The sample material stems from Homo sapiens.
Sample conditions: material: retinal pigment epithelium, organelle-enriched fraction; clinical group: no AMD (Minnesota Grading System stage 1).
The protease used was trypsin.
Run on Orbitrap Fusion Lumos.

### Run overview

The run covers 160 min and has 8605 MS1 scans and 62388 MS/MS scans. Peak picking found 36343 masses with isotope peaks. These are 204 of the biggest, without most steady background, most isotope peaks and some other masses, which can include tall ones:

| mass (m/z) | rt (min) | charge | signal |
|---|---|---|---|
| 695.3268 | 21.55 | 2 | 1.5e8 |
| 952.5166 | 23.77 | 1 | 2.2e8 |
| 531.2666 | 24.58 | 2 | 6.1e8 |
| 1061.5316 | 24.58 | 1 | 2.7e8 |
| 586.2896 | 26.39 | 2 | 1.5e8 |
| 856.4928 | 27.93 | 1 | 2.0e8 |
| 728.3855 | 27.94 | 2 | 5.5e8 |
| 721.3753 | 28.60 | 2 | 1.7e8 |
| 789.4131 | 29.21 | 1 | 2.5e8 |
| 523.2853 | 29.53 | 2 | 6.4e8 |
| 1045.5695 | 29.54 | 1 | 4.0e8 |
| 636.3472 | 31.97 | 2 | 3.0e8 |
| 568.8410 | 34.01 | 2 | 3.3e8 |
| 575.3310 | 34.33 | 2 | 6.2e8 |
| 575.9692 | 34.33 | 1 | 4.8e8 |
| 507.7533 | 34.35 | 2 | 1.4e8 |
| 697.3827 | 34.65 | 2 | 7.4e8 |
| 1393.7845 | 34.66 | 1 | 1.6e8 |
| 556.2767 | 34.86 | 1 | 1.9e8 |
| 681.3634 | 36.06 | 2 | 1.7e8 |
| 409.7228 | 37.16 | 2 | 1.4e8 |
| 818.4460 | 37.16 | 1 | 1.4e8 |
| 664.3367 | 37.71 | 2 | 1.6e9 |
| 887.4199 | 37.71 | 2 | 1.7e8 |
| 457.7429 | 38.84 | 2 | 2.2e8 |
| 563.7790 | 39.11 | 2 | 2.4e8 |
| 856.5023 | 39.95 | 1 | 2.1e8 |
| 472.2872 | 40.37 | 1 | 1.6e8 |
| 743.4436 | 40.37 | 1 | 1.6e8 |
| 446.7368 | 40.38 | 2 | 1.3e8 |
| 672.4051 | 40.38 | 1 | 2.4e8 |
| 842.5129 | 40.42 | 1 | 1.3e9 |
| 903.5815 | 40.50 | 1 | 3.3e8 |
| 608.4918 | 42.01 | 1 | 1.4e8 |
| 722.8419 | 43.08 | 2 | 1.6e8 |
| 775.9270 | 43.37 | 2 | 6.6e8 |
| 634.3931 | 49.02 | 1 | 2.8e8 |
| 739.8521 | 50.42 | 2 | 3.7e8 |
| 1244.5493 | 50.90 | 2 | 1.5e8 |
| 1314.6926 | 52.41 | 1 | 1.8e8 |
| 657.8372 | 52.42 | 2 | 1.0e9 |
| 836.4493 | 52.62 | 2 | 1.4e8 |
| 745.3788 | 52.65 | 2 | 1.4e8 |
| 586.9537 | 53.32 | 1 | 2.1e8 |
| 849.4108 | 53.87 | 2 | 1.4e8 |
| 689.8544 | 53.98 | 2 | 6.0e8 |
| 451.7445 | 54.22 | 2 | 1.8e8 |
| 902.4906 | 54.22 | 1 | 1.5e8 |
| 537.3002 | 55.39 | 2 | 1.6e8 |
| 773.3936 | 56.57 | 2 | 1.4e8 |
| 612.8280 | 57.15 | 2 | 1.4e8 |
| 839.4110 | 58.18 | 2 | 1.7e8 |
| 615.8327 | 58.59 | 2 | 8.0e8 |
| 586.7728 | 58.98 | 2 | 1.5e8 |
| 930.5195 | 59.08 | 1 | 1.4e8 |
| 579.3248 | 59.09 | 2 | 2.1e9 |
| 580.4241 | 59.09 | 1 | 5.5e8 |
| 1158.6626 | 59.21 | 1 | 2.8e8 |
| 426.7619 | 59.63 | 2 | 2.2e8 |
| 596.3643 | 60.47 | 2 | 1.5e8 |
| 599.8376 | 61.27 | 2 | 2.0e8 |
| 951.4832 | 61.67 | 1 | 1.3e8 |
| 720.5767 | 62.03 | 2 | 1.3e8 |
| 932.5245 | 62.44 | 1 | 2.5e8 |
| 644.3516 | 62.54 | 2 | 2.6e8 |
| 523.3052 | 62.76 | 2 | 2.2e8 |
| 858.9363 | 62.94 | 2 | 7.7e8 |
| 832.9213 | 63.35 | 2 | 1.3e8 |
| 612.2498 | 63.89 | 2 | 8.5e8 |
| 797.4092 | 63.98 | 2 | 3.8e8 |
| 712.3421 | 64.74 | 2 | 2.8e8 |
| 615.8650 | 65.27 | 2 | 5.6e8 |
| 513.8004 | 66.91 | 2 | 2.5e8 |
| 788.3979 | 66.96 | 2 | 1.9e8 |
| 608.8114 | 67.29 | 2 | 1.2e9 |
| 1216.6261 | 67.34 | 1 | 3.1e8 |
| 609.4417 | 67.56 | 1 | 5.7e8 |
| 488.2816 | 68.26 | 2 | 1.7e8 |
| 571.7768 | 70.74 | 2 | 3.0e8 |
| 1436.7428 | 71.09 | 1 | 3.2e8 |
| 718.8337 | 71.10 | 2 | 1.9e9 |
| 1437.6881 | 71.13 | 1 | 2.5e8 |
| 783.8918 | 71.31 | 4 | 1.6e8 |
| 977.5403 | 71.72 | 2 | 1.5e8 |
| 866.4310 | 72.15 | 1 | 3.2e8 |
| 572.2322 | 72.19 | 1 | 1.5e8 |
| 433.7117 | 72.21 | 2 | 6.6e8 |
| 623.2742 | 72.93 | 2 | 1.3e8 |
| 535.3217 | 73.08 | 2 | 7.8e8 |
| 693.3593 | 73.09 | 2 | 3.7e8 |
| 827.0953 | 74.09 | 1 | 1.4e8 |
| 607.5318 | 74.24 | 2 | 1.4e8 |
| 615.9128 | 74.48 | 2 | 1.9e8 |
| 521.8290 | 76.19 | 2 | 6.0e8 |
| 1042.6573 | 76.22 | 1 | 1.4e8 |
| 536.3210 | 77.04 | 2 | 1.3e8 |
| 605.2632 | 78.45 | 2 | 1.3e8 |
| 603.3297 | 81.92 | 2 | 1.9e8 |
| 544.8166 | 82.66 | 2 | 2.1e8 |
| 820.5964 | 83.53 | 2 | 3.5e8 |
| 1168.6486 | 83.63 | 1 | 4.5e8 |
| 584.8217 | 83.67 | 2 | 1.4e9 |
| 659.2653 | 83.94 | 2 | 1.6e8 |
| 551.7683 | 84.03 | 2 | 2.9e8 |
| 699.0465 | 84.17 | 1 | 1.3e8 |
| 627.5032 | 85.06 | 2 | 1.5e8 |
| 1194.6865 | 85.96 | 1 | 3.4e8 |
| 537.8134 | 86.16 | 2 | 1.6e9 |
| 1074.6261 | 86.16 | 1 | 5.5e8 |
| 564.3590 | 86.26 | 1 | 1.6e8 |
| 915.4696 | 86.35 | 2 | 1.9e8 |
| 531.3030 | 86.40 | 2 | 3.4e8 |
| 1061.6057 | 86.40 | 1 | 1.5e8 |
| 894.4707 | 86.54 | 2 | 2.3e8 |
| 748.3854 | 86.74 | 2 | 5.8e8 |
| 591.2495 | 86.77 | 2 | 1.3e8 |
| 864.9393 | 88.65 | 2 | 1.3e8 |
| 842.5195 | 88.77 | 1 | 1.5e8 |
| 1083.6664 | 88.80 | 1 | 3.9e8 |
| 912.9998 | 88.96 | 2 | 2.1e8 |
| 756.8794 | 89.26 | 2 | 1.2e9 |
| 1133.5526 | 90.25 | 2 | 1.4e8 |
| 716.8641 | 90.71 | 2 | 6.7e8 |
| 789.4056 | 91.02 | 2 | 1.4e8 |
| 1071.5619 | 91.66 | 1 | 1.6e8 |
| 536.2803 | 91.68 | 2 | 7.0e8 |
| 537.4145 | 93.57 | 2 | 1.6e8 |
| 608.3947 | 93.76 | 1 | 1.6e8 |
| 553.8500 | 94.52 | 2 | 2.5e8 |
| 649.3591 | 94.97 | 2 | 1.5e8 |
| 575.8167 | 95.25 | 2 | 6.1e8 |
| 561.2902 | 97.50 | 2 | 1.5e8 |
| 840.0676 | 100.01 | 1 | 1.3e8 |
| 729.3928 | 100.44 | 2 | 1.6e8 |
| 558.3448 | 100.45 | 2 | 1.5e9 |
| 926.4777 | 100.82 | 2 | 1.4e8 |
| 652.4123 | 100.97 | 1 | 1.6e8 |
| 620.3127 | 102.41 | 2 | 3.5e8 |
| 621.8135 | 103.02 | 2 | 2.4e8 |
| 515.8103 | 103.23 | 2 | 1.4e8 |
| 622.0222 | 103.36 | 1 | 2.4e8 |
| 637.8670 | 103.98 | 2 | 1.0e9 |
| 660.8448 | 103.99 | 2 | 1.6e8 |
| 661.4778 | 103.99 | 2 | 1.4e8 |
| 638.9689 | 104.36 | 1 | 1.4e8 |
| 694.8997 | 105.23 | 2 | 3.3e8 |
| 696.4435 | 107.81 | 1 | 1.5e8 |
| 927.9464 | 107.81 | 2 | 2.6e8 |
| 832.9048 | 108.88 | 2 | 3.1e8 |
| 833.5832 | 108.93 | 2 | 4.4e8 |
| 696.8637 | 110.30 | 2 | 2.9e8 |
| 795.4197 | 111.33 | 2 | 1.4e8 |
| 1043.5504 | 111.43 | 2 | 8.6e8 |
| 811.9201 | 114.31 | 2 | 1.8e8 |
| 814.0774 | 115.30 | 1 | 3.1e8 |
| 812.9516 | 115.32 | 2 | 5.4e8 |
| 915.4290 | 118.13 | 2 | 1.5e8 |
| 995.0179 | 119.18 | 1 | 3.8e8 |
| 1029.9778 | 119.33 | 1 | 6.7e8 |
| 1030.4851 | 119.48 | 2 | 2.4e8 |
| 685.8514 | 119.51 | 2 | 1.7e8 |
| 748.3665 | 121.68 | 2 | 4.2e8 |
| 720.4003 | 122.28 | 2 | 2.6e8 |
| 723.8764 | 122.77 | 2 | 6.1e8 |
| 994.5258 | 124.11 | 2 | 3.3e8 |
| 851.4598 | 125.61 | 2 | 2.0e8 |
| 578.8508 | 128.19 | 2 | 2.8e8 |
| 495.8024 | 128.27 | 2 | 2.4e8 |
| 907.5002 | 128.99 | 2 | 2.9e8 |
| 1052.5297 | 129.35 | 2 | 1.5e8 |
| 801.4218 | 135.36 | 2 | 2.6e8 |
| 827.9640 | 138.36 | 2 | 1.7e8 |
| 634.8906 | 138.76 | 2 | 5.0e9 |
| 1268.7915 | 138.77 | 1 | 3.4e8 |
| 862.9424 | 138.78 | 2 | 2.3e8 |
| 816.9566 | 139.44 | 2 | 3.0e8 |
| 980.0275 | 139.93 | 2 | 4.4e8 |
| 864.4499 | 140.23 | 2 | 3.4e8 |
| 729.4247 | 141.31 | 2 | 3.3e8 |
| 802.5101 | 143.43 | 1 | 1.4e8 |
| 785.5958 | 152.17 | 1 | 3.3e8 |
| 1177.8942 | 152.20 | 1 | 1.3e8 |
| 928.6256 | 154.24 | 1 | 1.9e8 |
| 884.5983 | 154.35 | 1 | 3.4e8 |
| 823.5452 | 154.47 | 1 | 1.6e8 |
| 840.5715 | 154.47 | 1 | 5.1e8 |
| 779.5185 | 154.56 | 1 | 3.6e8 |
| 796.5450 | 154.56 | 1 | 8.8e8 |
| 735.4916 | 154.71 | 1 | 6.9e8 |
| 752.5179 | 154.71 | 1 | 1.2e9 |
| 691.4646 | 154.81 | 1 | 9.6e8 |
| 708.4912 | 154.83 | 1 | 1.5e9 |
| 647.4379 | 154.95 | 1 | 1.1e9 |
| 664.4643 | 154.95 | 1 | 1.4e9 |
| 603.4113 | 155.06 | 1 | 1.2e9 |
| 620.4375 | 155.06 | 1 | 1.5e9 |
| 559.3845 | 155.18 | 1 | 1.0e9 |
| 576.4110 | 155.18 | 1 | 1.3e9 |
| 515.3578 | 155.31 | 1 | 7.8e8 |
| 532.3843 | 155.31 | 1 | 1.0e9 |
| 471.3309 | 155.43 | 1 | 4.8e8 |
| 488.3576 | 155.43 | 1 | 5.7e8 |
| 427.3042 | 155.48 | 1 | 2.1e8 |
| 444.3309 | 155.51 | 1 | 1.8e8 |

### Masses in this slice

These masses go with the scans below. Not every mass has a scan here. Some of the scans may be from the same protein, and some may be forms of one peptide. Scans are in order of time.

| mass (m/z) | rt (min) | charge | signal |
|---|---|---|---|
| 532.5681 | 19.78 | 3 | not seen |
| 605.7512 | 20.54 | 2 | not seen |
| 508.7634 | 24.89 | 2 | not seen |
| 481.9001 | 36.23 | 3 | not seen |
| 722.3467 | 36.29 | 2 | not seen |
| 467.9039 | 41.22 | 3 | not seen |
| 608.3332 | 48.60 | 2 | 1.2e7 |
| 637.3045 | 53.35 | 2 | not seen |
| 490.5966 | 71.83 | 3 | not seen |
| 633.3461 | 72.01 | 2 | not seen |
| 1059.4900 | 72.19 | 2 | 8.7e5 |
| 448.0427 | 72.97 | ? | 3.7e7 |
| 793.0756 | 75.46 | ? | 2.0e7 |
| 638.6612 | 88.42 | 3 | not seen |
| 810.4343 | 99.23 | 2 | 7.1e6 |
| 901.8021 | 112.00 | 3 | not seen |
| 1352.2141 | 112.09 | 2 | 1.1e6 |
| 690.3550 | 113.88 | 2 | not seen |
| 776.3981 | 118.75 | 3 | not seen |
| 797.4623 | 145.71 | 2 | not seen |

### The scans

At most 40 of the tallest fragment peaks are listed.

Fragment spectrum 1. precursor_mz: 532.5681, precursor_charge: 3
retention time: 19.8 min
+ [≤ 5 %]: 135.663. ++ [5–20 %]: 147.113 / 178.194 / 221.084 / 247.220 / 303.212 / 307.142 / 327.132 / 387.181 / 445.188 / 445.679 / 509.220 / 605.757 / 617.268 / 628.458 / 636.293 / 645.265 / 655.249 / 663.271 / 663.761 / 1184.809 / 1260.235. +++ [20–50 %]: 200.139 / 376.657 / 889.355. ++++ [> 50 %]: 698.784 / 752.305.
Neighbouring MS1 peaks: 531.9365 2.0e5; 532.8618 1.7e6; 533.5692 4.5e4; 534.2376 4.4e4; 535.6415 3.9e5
Proposed peptides:
#1 AKADSAYHPSC[Carbamidomethyl]TC[Carbamidomethyl]K (99%)
Protein: Choline dehydrogenase, mitochondrial (CHDH, Q8NE62)
Peak annotations: y(1) (147.113), b(2) (200.139), y(2) (307.142), y(6)^2 (376.657), y(7)^2 (445.188), y(10)^2 (605.757), y(5) (655.249), y(11)^2 (663.271), y(12)^2 (698.784), y(6) (752.305), y(7) (889.355)

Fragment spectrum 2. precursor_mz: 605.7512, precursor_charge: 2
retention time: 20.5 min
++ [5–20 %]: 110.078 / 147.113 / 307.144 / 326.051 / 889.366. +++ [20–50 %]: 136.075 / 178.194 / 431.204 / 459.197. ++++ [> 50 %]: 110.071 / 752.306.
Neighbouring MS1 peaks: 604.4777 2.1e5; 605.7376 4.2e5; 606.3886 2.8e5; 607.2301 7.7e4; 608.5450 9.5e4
Compared with scan 1, this peptide measures about 385.19 Da lighter. Shared peaks include scan 1's y(1), y(2), y(6) and y(7).
Proposed peptides:
#1 SAYHPSC[Carbamidomethyl]TC[Carbamidomethyl]K (90%)
Protein: Choline dehydrogenase, mitochondrial (CHDH, Q8NE62)
Peak annotations: H immonium (110.071), Y immonium (136.075), y(1) (147.113), y(2) (307.144), a(4) (431.204), b(4) (459.197), y(6) (752.306), y(7) (889.366)

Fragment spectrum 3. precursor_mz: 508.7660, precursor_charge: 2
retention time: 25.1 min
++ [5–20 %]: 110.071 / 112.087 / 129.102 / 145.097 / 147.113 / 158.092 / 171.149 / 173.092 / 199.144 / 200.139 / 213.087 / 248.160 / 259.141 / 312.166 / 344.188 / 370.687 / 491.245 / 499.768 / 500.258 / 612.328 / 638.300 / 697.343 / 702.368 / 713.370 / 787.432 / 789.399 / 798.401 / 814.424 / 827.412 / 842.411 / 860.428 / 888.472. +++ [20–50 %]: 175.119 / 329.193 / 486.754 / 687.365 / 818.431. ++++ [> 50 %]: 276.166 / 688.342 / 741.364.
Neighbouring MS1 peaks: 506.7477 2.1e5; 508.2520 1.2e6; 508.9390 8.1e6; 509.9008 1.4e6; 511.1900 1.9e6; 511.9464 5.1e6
Proposed peptides:
#1 TARPWETR (98%)
Protein: NADH-ubiquinone oxidoreductase 75 kDa subunit, mitochondrial (NDUFS1, P28331)
Peak annotations: R-NH3 immonium (112.087), a(2) (145.097), y(1)-NH3 (158.092), b(2) (173.092), y(1) (175.119), y(2)-NH3 (259.141), y(2) (276.166), b(3)-NH3 (312.166), b(3) (329.193), p-H2O^2 (499.768), p-NH3^2 (500.258), b(5) (612.328), y(5) (688.342), a(6) (713.370), b(6) (741.364), a(7) (814.424), y(6)-NH3 (827.412), b(7) (842.411)

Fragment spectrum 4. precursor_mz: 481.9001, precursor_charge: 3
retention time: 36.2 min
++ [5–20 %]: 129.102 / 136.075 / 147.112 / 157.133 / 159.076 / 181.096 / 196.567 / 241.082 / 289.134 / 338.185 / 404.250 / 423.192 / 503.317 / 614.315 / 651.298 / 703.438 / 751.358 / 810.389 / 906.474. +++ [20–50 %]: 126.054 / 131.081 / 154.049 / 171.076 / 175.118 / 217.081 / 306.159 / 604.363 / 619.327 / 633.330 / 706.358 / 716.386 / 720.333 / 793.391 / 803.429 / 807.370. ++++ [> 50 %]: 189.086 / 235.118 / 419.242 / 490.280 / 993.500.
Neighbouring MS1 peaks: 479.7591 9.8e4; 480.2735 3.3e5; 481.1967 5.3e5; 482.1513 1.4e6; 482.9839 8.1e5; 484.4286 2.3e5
Proposed peptides:
#1 SEPHSLSSEALMR (99%)
Protein: Diablo IAP-binding mitochondrial protein (DIABLO, Q9NR28)
Peak annotations: y(1) (175.118), a(2) (189.086), b(2) (217.081), internal PH (235.118), y(2)-NH3 (289.134), y(2) (306.159), y(3) (419.242), y(4) (490.280), y(11)^2 (614.315), y(5) (619.327), b(6) (651.298), y(6) (706.358), b(7)-H2O (720.333), y(7) (793.391), b(8)-H2O (807.370), y(8) (906.474), y(9) (993.500)

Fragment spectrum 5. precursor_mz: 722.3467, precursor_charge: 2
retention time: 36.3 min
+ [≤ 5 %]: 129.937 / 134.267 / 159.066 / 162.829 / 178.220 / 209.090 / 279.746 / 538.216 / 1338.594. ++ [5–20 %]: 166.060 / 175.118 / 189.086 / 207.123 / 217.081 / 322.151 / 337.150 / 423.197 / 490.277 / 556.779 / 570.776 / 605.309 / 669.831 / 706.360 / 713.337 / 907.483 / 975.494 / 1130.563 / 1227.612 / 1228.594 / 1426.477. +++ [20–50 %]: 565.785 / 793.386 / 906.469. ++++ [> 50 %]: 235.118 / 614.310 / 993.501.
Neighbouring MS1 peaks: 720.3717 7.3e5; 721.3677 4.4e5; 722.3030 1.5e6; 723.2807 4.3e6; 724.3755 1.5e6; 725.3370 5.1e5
The same neutral mass as scan 4, in a different charge state and at about the same time. Recurring here: scan 4's b(2), y(1), y(4), y(6), y(7), y(8), y(9) and y(11)^2.
Proposed peptides:
#1 SEPHSLSSEALMR (99%)
Protein: Diablo IAP-binding mitochondrial protein (DIABLO, Q9NR28)
Peak annotations: y(1) (175.118), a(2) (189.086), internal PH-CO (207.123), b(2) (217.081), internal PH (235.118), internal PHS (322.151), y(4) (490.277), b(5) (538.216), y(10)-H2O^2 (556.779), y(10)^2 (565.785), y(11)-H2O^2 (605.309), y(11)^2 (614.310), y(12)-H2O^2 (669.831), y(6) (706.360), p-H2O^2 (713.337), y(7) (793.386), y(8) (906.469), y(9)-H2O (975.494), y(9) (993.501), y(10) (1130.563), y(11) (1227.612)

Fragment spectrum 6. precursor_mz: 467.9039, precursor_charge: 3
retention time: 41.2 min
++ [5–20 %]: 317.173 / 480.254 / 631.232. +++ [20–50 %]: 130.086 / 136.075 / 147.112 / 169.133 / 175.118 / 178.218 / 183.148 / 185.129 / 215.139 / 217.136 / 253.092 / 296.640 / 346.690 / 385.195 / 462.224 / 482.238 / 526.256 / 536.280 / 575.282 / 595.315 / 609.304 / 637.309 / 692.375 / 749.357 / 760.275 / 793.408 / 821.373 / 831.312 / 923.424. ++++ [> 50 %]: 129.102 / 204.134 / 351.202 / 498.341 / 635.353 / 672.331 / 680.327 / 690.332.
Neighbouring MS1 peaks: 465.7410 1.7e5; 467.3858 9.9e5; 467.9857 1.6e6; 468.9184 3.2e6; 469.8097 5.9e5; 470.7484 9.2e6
Proposed peptides:
#1 KVDHELDDVFGK (99%)
Protein: Cytochrome P450 4V2 (CYP4V2, Q6ZWL3)
Peak annotations: y(1)-H2O (129.102), y(1)-NH3 (130.086), y(1) (147.112), y(2) (204.134), b(5)-NH3^2 (296.640), y(3) (351.202), p-NH3^3 (462.224), b(4) (480.254), b(9)^2 (526.256), b(5) (609.304), y(11)^2 (637.309), y(6) (680.327), y(7) (793.408)
Likely co-fragmented peptide: DRDDEEAAPLLR, charge 3, m/z 467.23; its peaks: y(1) (175.118), y(4) (498.341), b(5) (631.232), b(6) (760.275), b(7) (831.312)

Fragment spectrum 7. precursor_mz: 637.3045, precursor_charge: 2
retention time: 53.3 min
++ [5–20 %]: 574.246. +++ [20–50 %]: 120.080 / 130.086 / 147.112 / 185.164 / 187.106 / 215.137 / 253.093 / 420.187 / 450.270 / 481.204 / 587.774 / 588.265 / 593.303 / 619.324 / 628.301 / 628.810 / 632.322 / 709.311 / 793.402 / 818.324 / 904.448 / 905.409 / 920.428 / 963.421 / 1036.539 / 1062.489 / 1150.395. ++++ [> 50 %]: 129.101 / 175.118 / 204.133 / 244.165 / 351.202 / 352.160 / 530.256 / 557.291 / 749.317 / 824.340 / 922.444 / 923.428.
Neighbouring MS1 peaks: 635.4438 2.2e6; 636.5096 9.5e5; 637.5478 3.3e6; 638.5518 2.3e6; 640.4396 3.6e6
Against scan 6, this peptide measures about 128.10 Da lighter. Shared peaks include that scan's y(1), y(2), y(3) and y(7). Moved by the same mass: that scan's b(4) to 352.160 (b(3) here), b(5) to 481.204 (b(4) here).
Proposed peptides:
#1 VDHELDDVFGK (99%)
Protein: Cytochrome P450 4V2 (CYP4V2, Q6ZWL3)
Peak annotations: F immonium (120.080), y(1)-H2O (129.101), y(1)-NH3 (130.086), y(1) (147.112), a(2) (187.106), y(2) (204.133), internal DH (253.093), y(3) (351.202), b(3) (352.160), y(4) (450.270), b(4) (481.204), y(9)^2 (530.256), y(10)^2 (587.774), p-H2O^2 (628.301), b(6) (709.311), y(7) (793.402), b(7) (824.340), y(8)-H2O (904.448), b(8)-H2O (905.409), y(8) (922.444)

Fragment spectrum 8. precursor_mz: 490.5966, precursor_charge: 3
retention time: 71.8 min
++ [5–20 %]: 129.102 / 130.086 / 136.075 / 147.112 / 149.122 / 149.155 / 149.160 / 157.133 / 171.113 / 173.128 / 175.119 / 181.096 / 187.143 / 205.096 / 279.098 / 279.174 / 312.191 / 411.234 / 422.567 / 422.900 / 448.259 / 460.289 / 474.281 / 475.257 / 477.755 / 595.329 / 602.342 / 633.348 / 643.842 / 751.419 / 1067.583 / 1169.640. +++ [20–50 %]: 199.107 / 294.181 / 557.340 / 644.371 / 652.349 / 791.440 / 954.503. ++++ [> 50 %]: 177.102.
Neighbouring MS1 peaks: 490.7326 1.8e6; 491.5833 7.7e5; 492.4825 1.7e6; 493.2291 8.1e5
Proposed peptides:
#1 GFPTIYFSPANKK (99%)
Protein: Protein disulfide-isomerase A3 (PDIA3, P30101)
Peak annotations: y(1)-H2O (129.102), y(1)-NH3 (130.086), Y immonium (136.075), y(1) (147.112), internal PT-CO (171.113), a(2) (177.102), internal PT-H2O (181.096), internal PT (199.107), b(2) (205.096), y(5)^2 (279.174), internal PTI-H2O (294.181), internal PTI (312.191), internal PANK (411.234), y(11)^3 (422.567), y(11)^3 M+1 (422.900), y(4) (460.289), internal PTIY (475.257), y(8)^2 (477.755), y(5) (557.340), y(11)^2 (633.348), y(6) (644.371), y(7) (791.440), y(8) (954.503), y(9) (1067.583)

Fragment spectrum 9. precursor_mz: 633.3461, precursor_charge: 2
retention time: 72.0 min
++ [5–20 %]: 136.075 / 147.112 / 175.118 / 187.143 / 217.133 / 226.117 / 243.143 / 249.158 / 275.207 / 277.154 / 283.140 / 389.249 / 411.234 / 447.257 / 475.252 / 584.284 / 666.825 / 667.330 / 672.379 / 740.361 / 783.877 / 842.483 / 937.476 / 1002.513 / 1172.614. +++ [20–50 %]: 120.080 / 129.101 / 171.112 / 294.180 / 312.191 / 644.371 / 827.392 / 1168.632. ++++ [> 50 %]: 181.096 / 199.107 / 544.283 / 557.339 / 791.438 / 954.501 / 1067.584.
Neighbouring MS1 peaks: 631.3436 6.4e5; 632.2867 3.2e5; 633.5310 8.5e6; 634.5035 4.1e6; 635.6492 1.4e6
Relative to scan 8, the neutral mass is about 204.09 Da lighter. Recurring here: scan 8's y(1), y(5), y(6), y(7), y(8) and y(9).
Proposed peptides:
#1 PTIYFSPANKK (99%)
Protein: Protein disulfide-isomerase A3 (PDIA3, P30101)
Peak annotations: F immonium (120.080), y(1)-H2O (129.101), Y immonium (136.075), y(1) (147.112), a(2) (171.112), b(2)-H2O (181.096), b(2) (199.107), internal NK (243.143), internal IY-CO (249.158), y(2) (275.207), internal IY (277.154), internal PAN (283.140), b(3)-H2O (294.180), b(3) (312.191), y(3) (389.249), internal PANK (411.234), a(4) (447.257), b(4) (475.252), y(5) (557.339), y(6) (644.371), y(7) (791.438), y(8)-NH3 (937.476), y(8) (954.501), y(9) (1067.584), y(10) (1168.632)

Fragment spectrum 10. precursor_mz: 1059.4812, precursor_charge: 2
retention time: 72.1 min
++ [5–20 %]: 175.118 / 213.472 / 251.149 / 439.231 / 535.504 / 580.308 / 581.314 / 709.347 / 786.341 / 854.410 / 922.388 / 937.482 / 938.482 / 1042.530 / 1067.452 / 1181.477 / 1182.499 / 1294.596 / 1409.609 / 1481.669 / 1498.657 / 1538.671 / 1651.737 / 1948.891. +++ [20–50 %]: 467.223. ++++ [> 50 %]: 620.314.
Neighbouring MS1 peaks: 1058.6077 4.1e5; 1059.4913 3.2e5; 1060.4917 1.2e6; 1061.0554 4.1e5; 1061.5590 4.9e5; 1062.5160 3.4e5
Proposed peptides:
#1 LAHEDAE[Dehydrated]C[Carbamidomethyl]EKLMELYER (15%)
#2 LAHEDAEC[Carbamidomethyl]E[Dehydrated]KLMELYER (15%)
#3 LAHED[Dehydrated]AEC[Carbamidomethyl]EKLMELYER (5%)
The fragments leave the site open.
Protein: ATP-binding cassette sub-family F member 2 (ABCF2, Q9UG63), if the peptide is right
Peak annotations (first sequence): y(1) (175.118), y(3) (467.223), y(4) (580.308), y(5) (709.347), b(12) (1409.609), y(11) (1481.669), b(13) (1538.671), b(14) (1651.737)

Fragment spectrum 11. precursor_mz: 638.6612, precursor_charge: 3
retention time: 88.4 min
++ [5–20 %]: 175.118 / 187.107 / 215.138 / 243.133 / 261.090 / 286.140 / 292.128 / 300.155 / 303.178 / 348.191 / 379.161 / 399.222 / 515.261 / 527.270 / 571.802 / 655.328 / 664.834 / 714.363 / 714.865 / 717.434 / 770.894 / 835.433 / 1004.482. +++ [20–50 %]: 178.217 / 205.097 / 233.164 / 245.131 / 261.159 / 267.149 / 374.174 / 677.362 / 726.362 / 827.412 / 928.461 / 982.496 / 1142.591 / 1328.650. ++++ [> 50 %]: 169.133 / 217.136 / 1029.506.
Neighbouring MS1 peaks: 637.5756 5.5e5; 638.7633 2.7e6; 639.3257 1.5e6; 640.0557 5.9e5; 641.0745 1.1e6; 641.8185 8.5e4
Proposed peptides:
#1 IMEIVDAITTTAQSHQR (95%)
Protein: ATP-dependent 6-phosphofructokinase, muscle type (PFKM, P08237)
Peak annotations: y(1) (175.118), internal IT (215.138), a(2) (217.136), internal EI (243.133), b(2) (245.131), internal ME (261.090), internal VDA (286.140), internal DAI (300.155), y(2) (303.178), b(3) (374.174), internal IVDA (399.222), y(9)^2 (515.261), y(4) (527.270), y(10)^2 (571.802), y(5) (655.328), y(12)^2 (664.834), y(13)^2 (714.363), y(13)^2 M+1 (714.865), y(6) (726.362), y(14)^2 (770.894), y(7) (827.412), y(15)^2 (835.433), y(8) (928.461), y(9) (1029.506), y(10) (1142.591), y(12) (1328.650)

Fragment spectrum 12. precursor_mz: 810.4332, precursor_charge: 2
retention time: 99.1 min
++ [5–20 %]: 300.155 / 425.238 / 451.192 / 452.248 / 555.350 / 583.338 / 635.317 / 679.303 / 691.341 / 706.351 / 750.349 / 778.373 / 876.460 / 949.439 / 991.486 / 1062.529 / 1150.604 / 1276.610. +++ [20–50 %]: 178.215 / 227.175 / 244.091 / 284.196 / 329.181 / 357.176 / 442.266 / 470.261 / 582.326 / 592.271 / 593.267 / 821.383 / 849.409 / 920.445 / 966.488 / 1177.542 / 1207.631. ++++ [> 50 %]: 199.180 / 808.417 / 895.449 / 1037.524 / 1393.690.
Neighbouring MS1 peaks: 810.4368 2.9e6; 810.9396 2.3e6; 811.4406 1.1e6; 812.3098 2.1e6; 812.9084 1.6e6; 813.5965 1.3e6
Proposed peptides:
#1 ILGEGIAASPEHIDVV (99%)
Protein: Peroxisomal bifunctional enzyme (EHHADH, Q08426)
Peak annotations: a(2) (199.180), b(2) (227.175), internal GEG (244.091), b(3) (284.196), internal LGE (300.155), internal LGEG (357.176), a(5) (442.266), internal SPEH (451.192), b(5)-H2O (452.248), b(5) (470.261), a(6) (555.350), y(5) (582.326), b(6) (583.338), internal PEHID (592.271), internal PEHIDV (691.341), y(7) (808.417), y(8) (895.449), y(9) (966.488), y(10) (1037.524), y(11) (1150.604), y(12) (1207.631), y(14) (1393.690)

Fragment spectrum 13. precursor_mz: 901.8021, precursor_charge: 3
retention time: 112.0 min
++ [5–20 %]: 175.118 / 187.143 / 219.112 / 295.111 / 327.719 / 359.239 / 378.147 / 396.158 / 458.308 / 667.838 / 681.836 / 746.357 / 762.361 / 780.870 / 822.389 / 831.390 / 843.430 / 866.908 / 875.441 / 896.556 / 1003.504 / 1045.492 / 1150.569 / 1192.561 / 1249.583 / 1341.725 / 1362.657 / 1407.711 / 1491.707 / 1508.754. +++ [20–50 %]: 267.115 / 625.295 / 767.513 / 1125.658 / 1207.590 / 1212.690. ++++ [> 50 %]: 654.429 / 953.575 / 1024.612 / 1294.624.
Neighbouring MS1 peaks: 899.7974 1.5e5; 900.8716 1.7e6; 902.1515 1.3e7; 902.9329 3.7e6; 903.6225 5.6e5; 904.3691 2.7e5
Proposed peptides:
#1 KTFSHELSDFGLESTAGEIPVVAIR (99%)
Protein: Protein disulfide-isomerase A3 (PDIA3, P30101)
Peak annotations: y(1) (175.118), y(6)^2 (327.719), y(3) (359.239), y(4) (458.308), b(11)^2 (625.295), y(6) (654.429), b(12)^2 (681.836), b(13)^2 (746.357), y(7) (767.513), b(14)-H2O^2 (780.870), b(15)-H2O^2 (831.390), b(7) (843.430), b(16)-H2O^2 (866.908), y(8) (896.556), y(9) (953.575), y(10) (1024.612), b(9) (1045.492), y(11) (1125.658), b(10) (1192.561), y(12) (1212.690), b(11) (1249.583), y(13) (1341.725), b(12) (1362.657), b(13) (1491.707)
Likely co-fragmented peptide: YMTISGFQIEETIDR, charge 2, m/z 901.93; its peaks: b(2) (295.111), b(3) (396.158), y(6) (762.361), y(7) (875.441), y(8) (1003.504), y(9) (1150.569), y(10) (1207.590), y(11) (1294.624), y(12) (1407.711), y(13) (1508.754)

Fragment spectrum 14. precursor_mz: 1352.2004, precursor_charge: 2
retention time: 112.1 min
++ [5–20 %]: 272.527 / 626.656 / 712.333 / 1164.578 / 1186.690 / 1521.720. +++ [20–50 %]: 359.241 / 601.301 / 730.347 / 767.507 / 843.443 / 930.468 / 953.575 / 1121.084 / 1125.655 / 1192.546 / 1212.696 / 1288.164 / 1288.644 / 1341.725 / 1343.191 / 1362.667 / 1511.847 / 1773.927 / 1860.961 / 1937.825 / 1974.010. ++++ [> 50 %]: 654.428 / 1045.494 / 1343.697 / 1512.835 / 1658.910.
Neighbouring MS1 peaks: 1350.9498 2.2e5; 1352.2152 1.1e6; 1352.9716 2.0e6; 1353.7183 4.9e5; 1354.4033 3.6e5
Same neutral mass as scan 13, at another charge and at about the same time. The peaks in common include that scan's b(12), y(3), y(6), y(7), y(9), y(11), y(12) and y(13).
Proposed peptides:
#1 KTFSHELSDFGLESTAGEIPVVAIR (99%)
Protein: Protein disulfide-isomerase A3 (PDIA3, P30101)
Peak annotations: y(3) (359.241), b(5) (601.301), y(6) (654.428), b(6)-H2O (712.333), b(6) (730.347), y(7) (767.507), b(7) (843.443), b(8) (930.468), y(9) (953.575), b(9) (1045.494), y(11) (1125.655), b(22)-NH3^2 (1164.578), b(10) (1192.546), y(12) (1212.696), y(24)^2 (1288.164), y(13) (1341.725), p-H2O^2 (1343.191), p-NH3^2 (1343.697), b(12) (1362.667), y(15) (1511.847), y(16) (1658.910), y(17) (1773.927), y(18) (1860.961)

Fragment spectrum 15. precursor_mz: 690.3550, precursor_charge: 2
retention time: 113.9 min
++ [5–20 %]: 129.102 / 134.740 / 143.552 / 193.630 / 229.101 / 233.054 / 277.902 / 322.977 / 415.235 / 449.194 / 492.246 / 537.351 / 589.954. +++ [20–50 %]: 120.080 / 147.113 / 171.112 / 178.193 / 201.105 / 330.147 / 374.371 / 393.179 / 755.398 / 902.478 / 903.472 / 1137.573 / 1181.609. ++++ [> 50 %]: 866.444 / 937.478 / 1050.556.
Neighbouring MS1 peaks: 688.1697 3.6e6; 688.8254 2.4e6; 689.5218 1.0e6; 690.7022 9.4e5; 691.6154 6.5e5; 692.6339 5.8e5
Proposed peptides:
#1 TPMIAGGLFVMDK (99%)
Protein: Polypeptide N-acetylgalactosaminyltransferase 2 (GALNT2, Q10471)
Peak annotations: F immonium (120.080), y(1)-H2O (129.102), y(1) (147.113), a(2) (171.112), internal PM-CO (201.105), internal PM (229.101), b(3) (330.147), y(3) (393.179), y(4) (492.246), y(8) (866.444), y(9) (937.478), y(10) (1050.556), y(11) (1181.609)

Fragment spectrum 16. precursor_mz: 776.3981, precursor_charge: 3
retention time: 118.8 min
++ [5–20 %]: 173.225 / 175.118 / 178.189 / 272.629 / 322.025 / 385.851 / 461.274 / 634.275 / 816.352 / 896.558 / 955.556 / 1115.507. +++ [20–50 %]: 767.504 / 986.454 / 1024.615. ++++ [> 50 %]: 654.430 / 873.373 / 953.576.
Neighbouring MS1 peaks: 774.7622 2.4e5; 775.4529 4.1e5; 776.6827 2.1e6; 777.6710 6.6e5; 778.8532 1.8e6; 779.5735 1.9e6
Compared with scan 13, the neutral mass is about 376.21 Da lighter. Recurring here: that scan's y(1), y(6), y(7), y(8), y(9) and y(10). Moved by the same mass: scan 13's b(10) to 816.352 (b(7) here), b(11) to 873.373 (b(8) here), b(12) to 986.454 (b(9) here), b(13) to 1115.507 (b(10) here).
Proposed peptides:
#1 SHELSDFGLESTAGEIPVVAIR (90%)
Protein: Protein disulfide-isomerase A3 (PDIA3, P30101)
Peak annotations: y(1) (175.118), y(6) (654.430), y(7) (767.504), b(7) (816.352), b(8) (873.373), y(8) (896.558), y(9) (953.576), b(9) (986.454), y(10) (1024.615), b(10) (1115.507)

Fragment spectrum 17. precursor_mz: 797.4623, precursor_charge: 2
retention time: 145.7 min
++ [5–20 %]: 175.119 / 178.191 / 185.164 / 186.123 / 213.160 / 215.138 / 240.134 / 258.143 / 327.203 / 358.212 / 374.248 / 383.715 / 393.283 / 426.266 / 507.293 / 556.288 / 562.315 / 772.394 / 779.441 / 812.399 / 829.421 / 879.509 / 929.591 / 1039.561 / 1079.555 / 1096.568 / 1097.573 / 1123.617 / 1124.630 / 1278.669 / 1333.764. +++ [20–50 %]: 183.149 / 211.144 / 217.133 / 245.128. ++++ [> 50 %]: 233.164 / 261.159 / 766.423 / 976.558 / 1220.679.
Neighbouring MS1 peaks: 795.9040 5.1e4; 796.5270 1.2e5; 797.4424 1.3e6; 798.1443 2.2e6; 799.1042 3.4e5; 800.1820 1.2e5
Proposed peptides:
#1 LFLPFPLPLFAYR (99%)
Protein: NADH dehydrogenase [ubiquinone] 1 alpha subcomplex subunit 9, mitochondrial (NDUFA9, Q16795)
Peak annotations: y(1) (175.119), internal LP-CO (183.149), internal LP (211.144), internal PF-CO (217.133), a(2) (233.164), internal PF (245.128), b(2) (261.159), internal FLP (358.212), b(3) (374.248), y(6)^2 (383.715), y(4) (556.288), y(9)^2 (562.315), y(6) (766.423), y(7) (879.509), y(8) (976.558), y(9) (1123.617), y(9) M+1 (1124.630), y(10) (1220.679), y(11) (1333.764)

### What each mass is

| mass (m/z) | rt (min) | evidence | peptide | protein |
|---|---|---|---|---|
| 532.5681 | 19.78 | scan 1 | AKADSAYHPSC[Carbamidomethyl]TC[Carbamidomethyl]K | CHDH |
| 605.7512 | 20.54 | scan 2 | SAYHPSC[Carbamidomethyl]TC[Carbamidomethyl]K | CHDH |
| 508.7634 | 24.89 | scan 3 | TARPWETR | NDUFS1 |
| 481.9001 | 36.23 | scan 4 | SEPHSLSSEALMR | DIABLO |
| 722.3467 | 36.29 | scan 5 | SEPHSLSSEALMR | DIABLO |
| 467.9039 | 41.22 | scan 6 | KVDHELDDVFGK | CYP4V2 |
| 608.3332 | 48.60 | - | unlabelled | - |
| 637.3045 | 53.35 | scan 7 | VDHELDDVFGK | CYP4V2 |
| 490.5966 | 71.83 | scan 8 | GFPTIYFSPANKK | PDIA3 |
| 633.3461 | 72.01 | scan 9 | PTIYFSPANKK | PDIA3 |
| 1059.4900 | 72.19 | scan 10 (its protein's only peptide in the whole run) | LAHEDAE[Dehydrated]C[Carbamidomethyl]EKLMELYER (only a guess) | ABCF2, if the peptide is right (rests on one peptide) |
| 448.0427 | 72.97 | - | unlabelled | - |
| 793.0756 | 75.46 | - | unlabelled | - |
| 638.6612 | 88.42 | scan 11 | IMEIVDAITTTAQSHQR | PFKM |
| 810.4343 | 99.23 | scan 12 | ILGEGIAASPEHIDVV | EHHADH |
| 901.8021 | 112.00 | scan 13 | KTFSHELSDFGLESTAGEIPVVAIR | PDIA3 |
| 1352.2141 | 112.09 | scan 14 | KTFSHELSDFGLESTAGEIPVVAIR | PDIA3 |
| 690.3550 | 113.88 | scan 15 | TPMIAGGLFVMDK | GALNT2 |
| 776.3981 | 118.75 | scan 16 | SHELSDFGLESTAGEIPVVAIR | PDIA3 |
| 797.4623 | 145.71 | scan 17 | LFLPFPLPLFAYR | NDUFA9 |

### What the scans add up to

- Scans 1 and 2: 2 peptides of Choline dehydrogenase, mitochondrial (CHDH, Q8NE62). These scans cover residues 504-517 of its 594 residues.
- Scans 6 and 7: 2 peptides of Cytochrome P450 4V2 (CYP4V2, Q6ZWL3). These scans cover residues 354-365 of its 525 residues.
- Scans 8, 9, 13, 14 and 16: 4 peptides of Protein disulfide-isomerase A3 (PDIA3, P30101). These scans cover residues 305-329 and 449-461 of its 505 residues.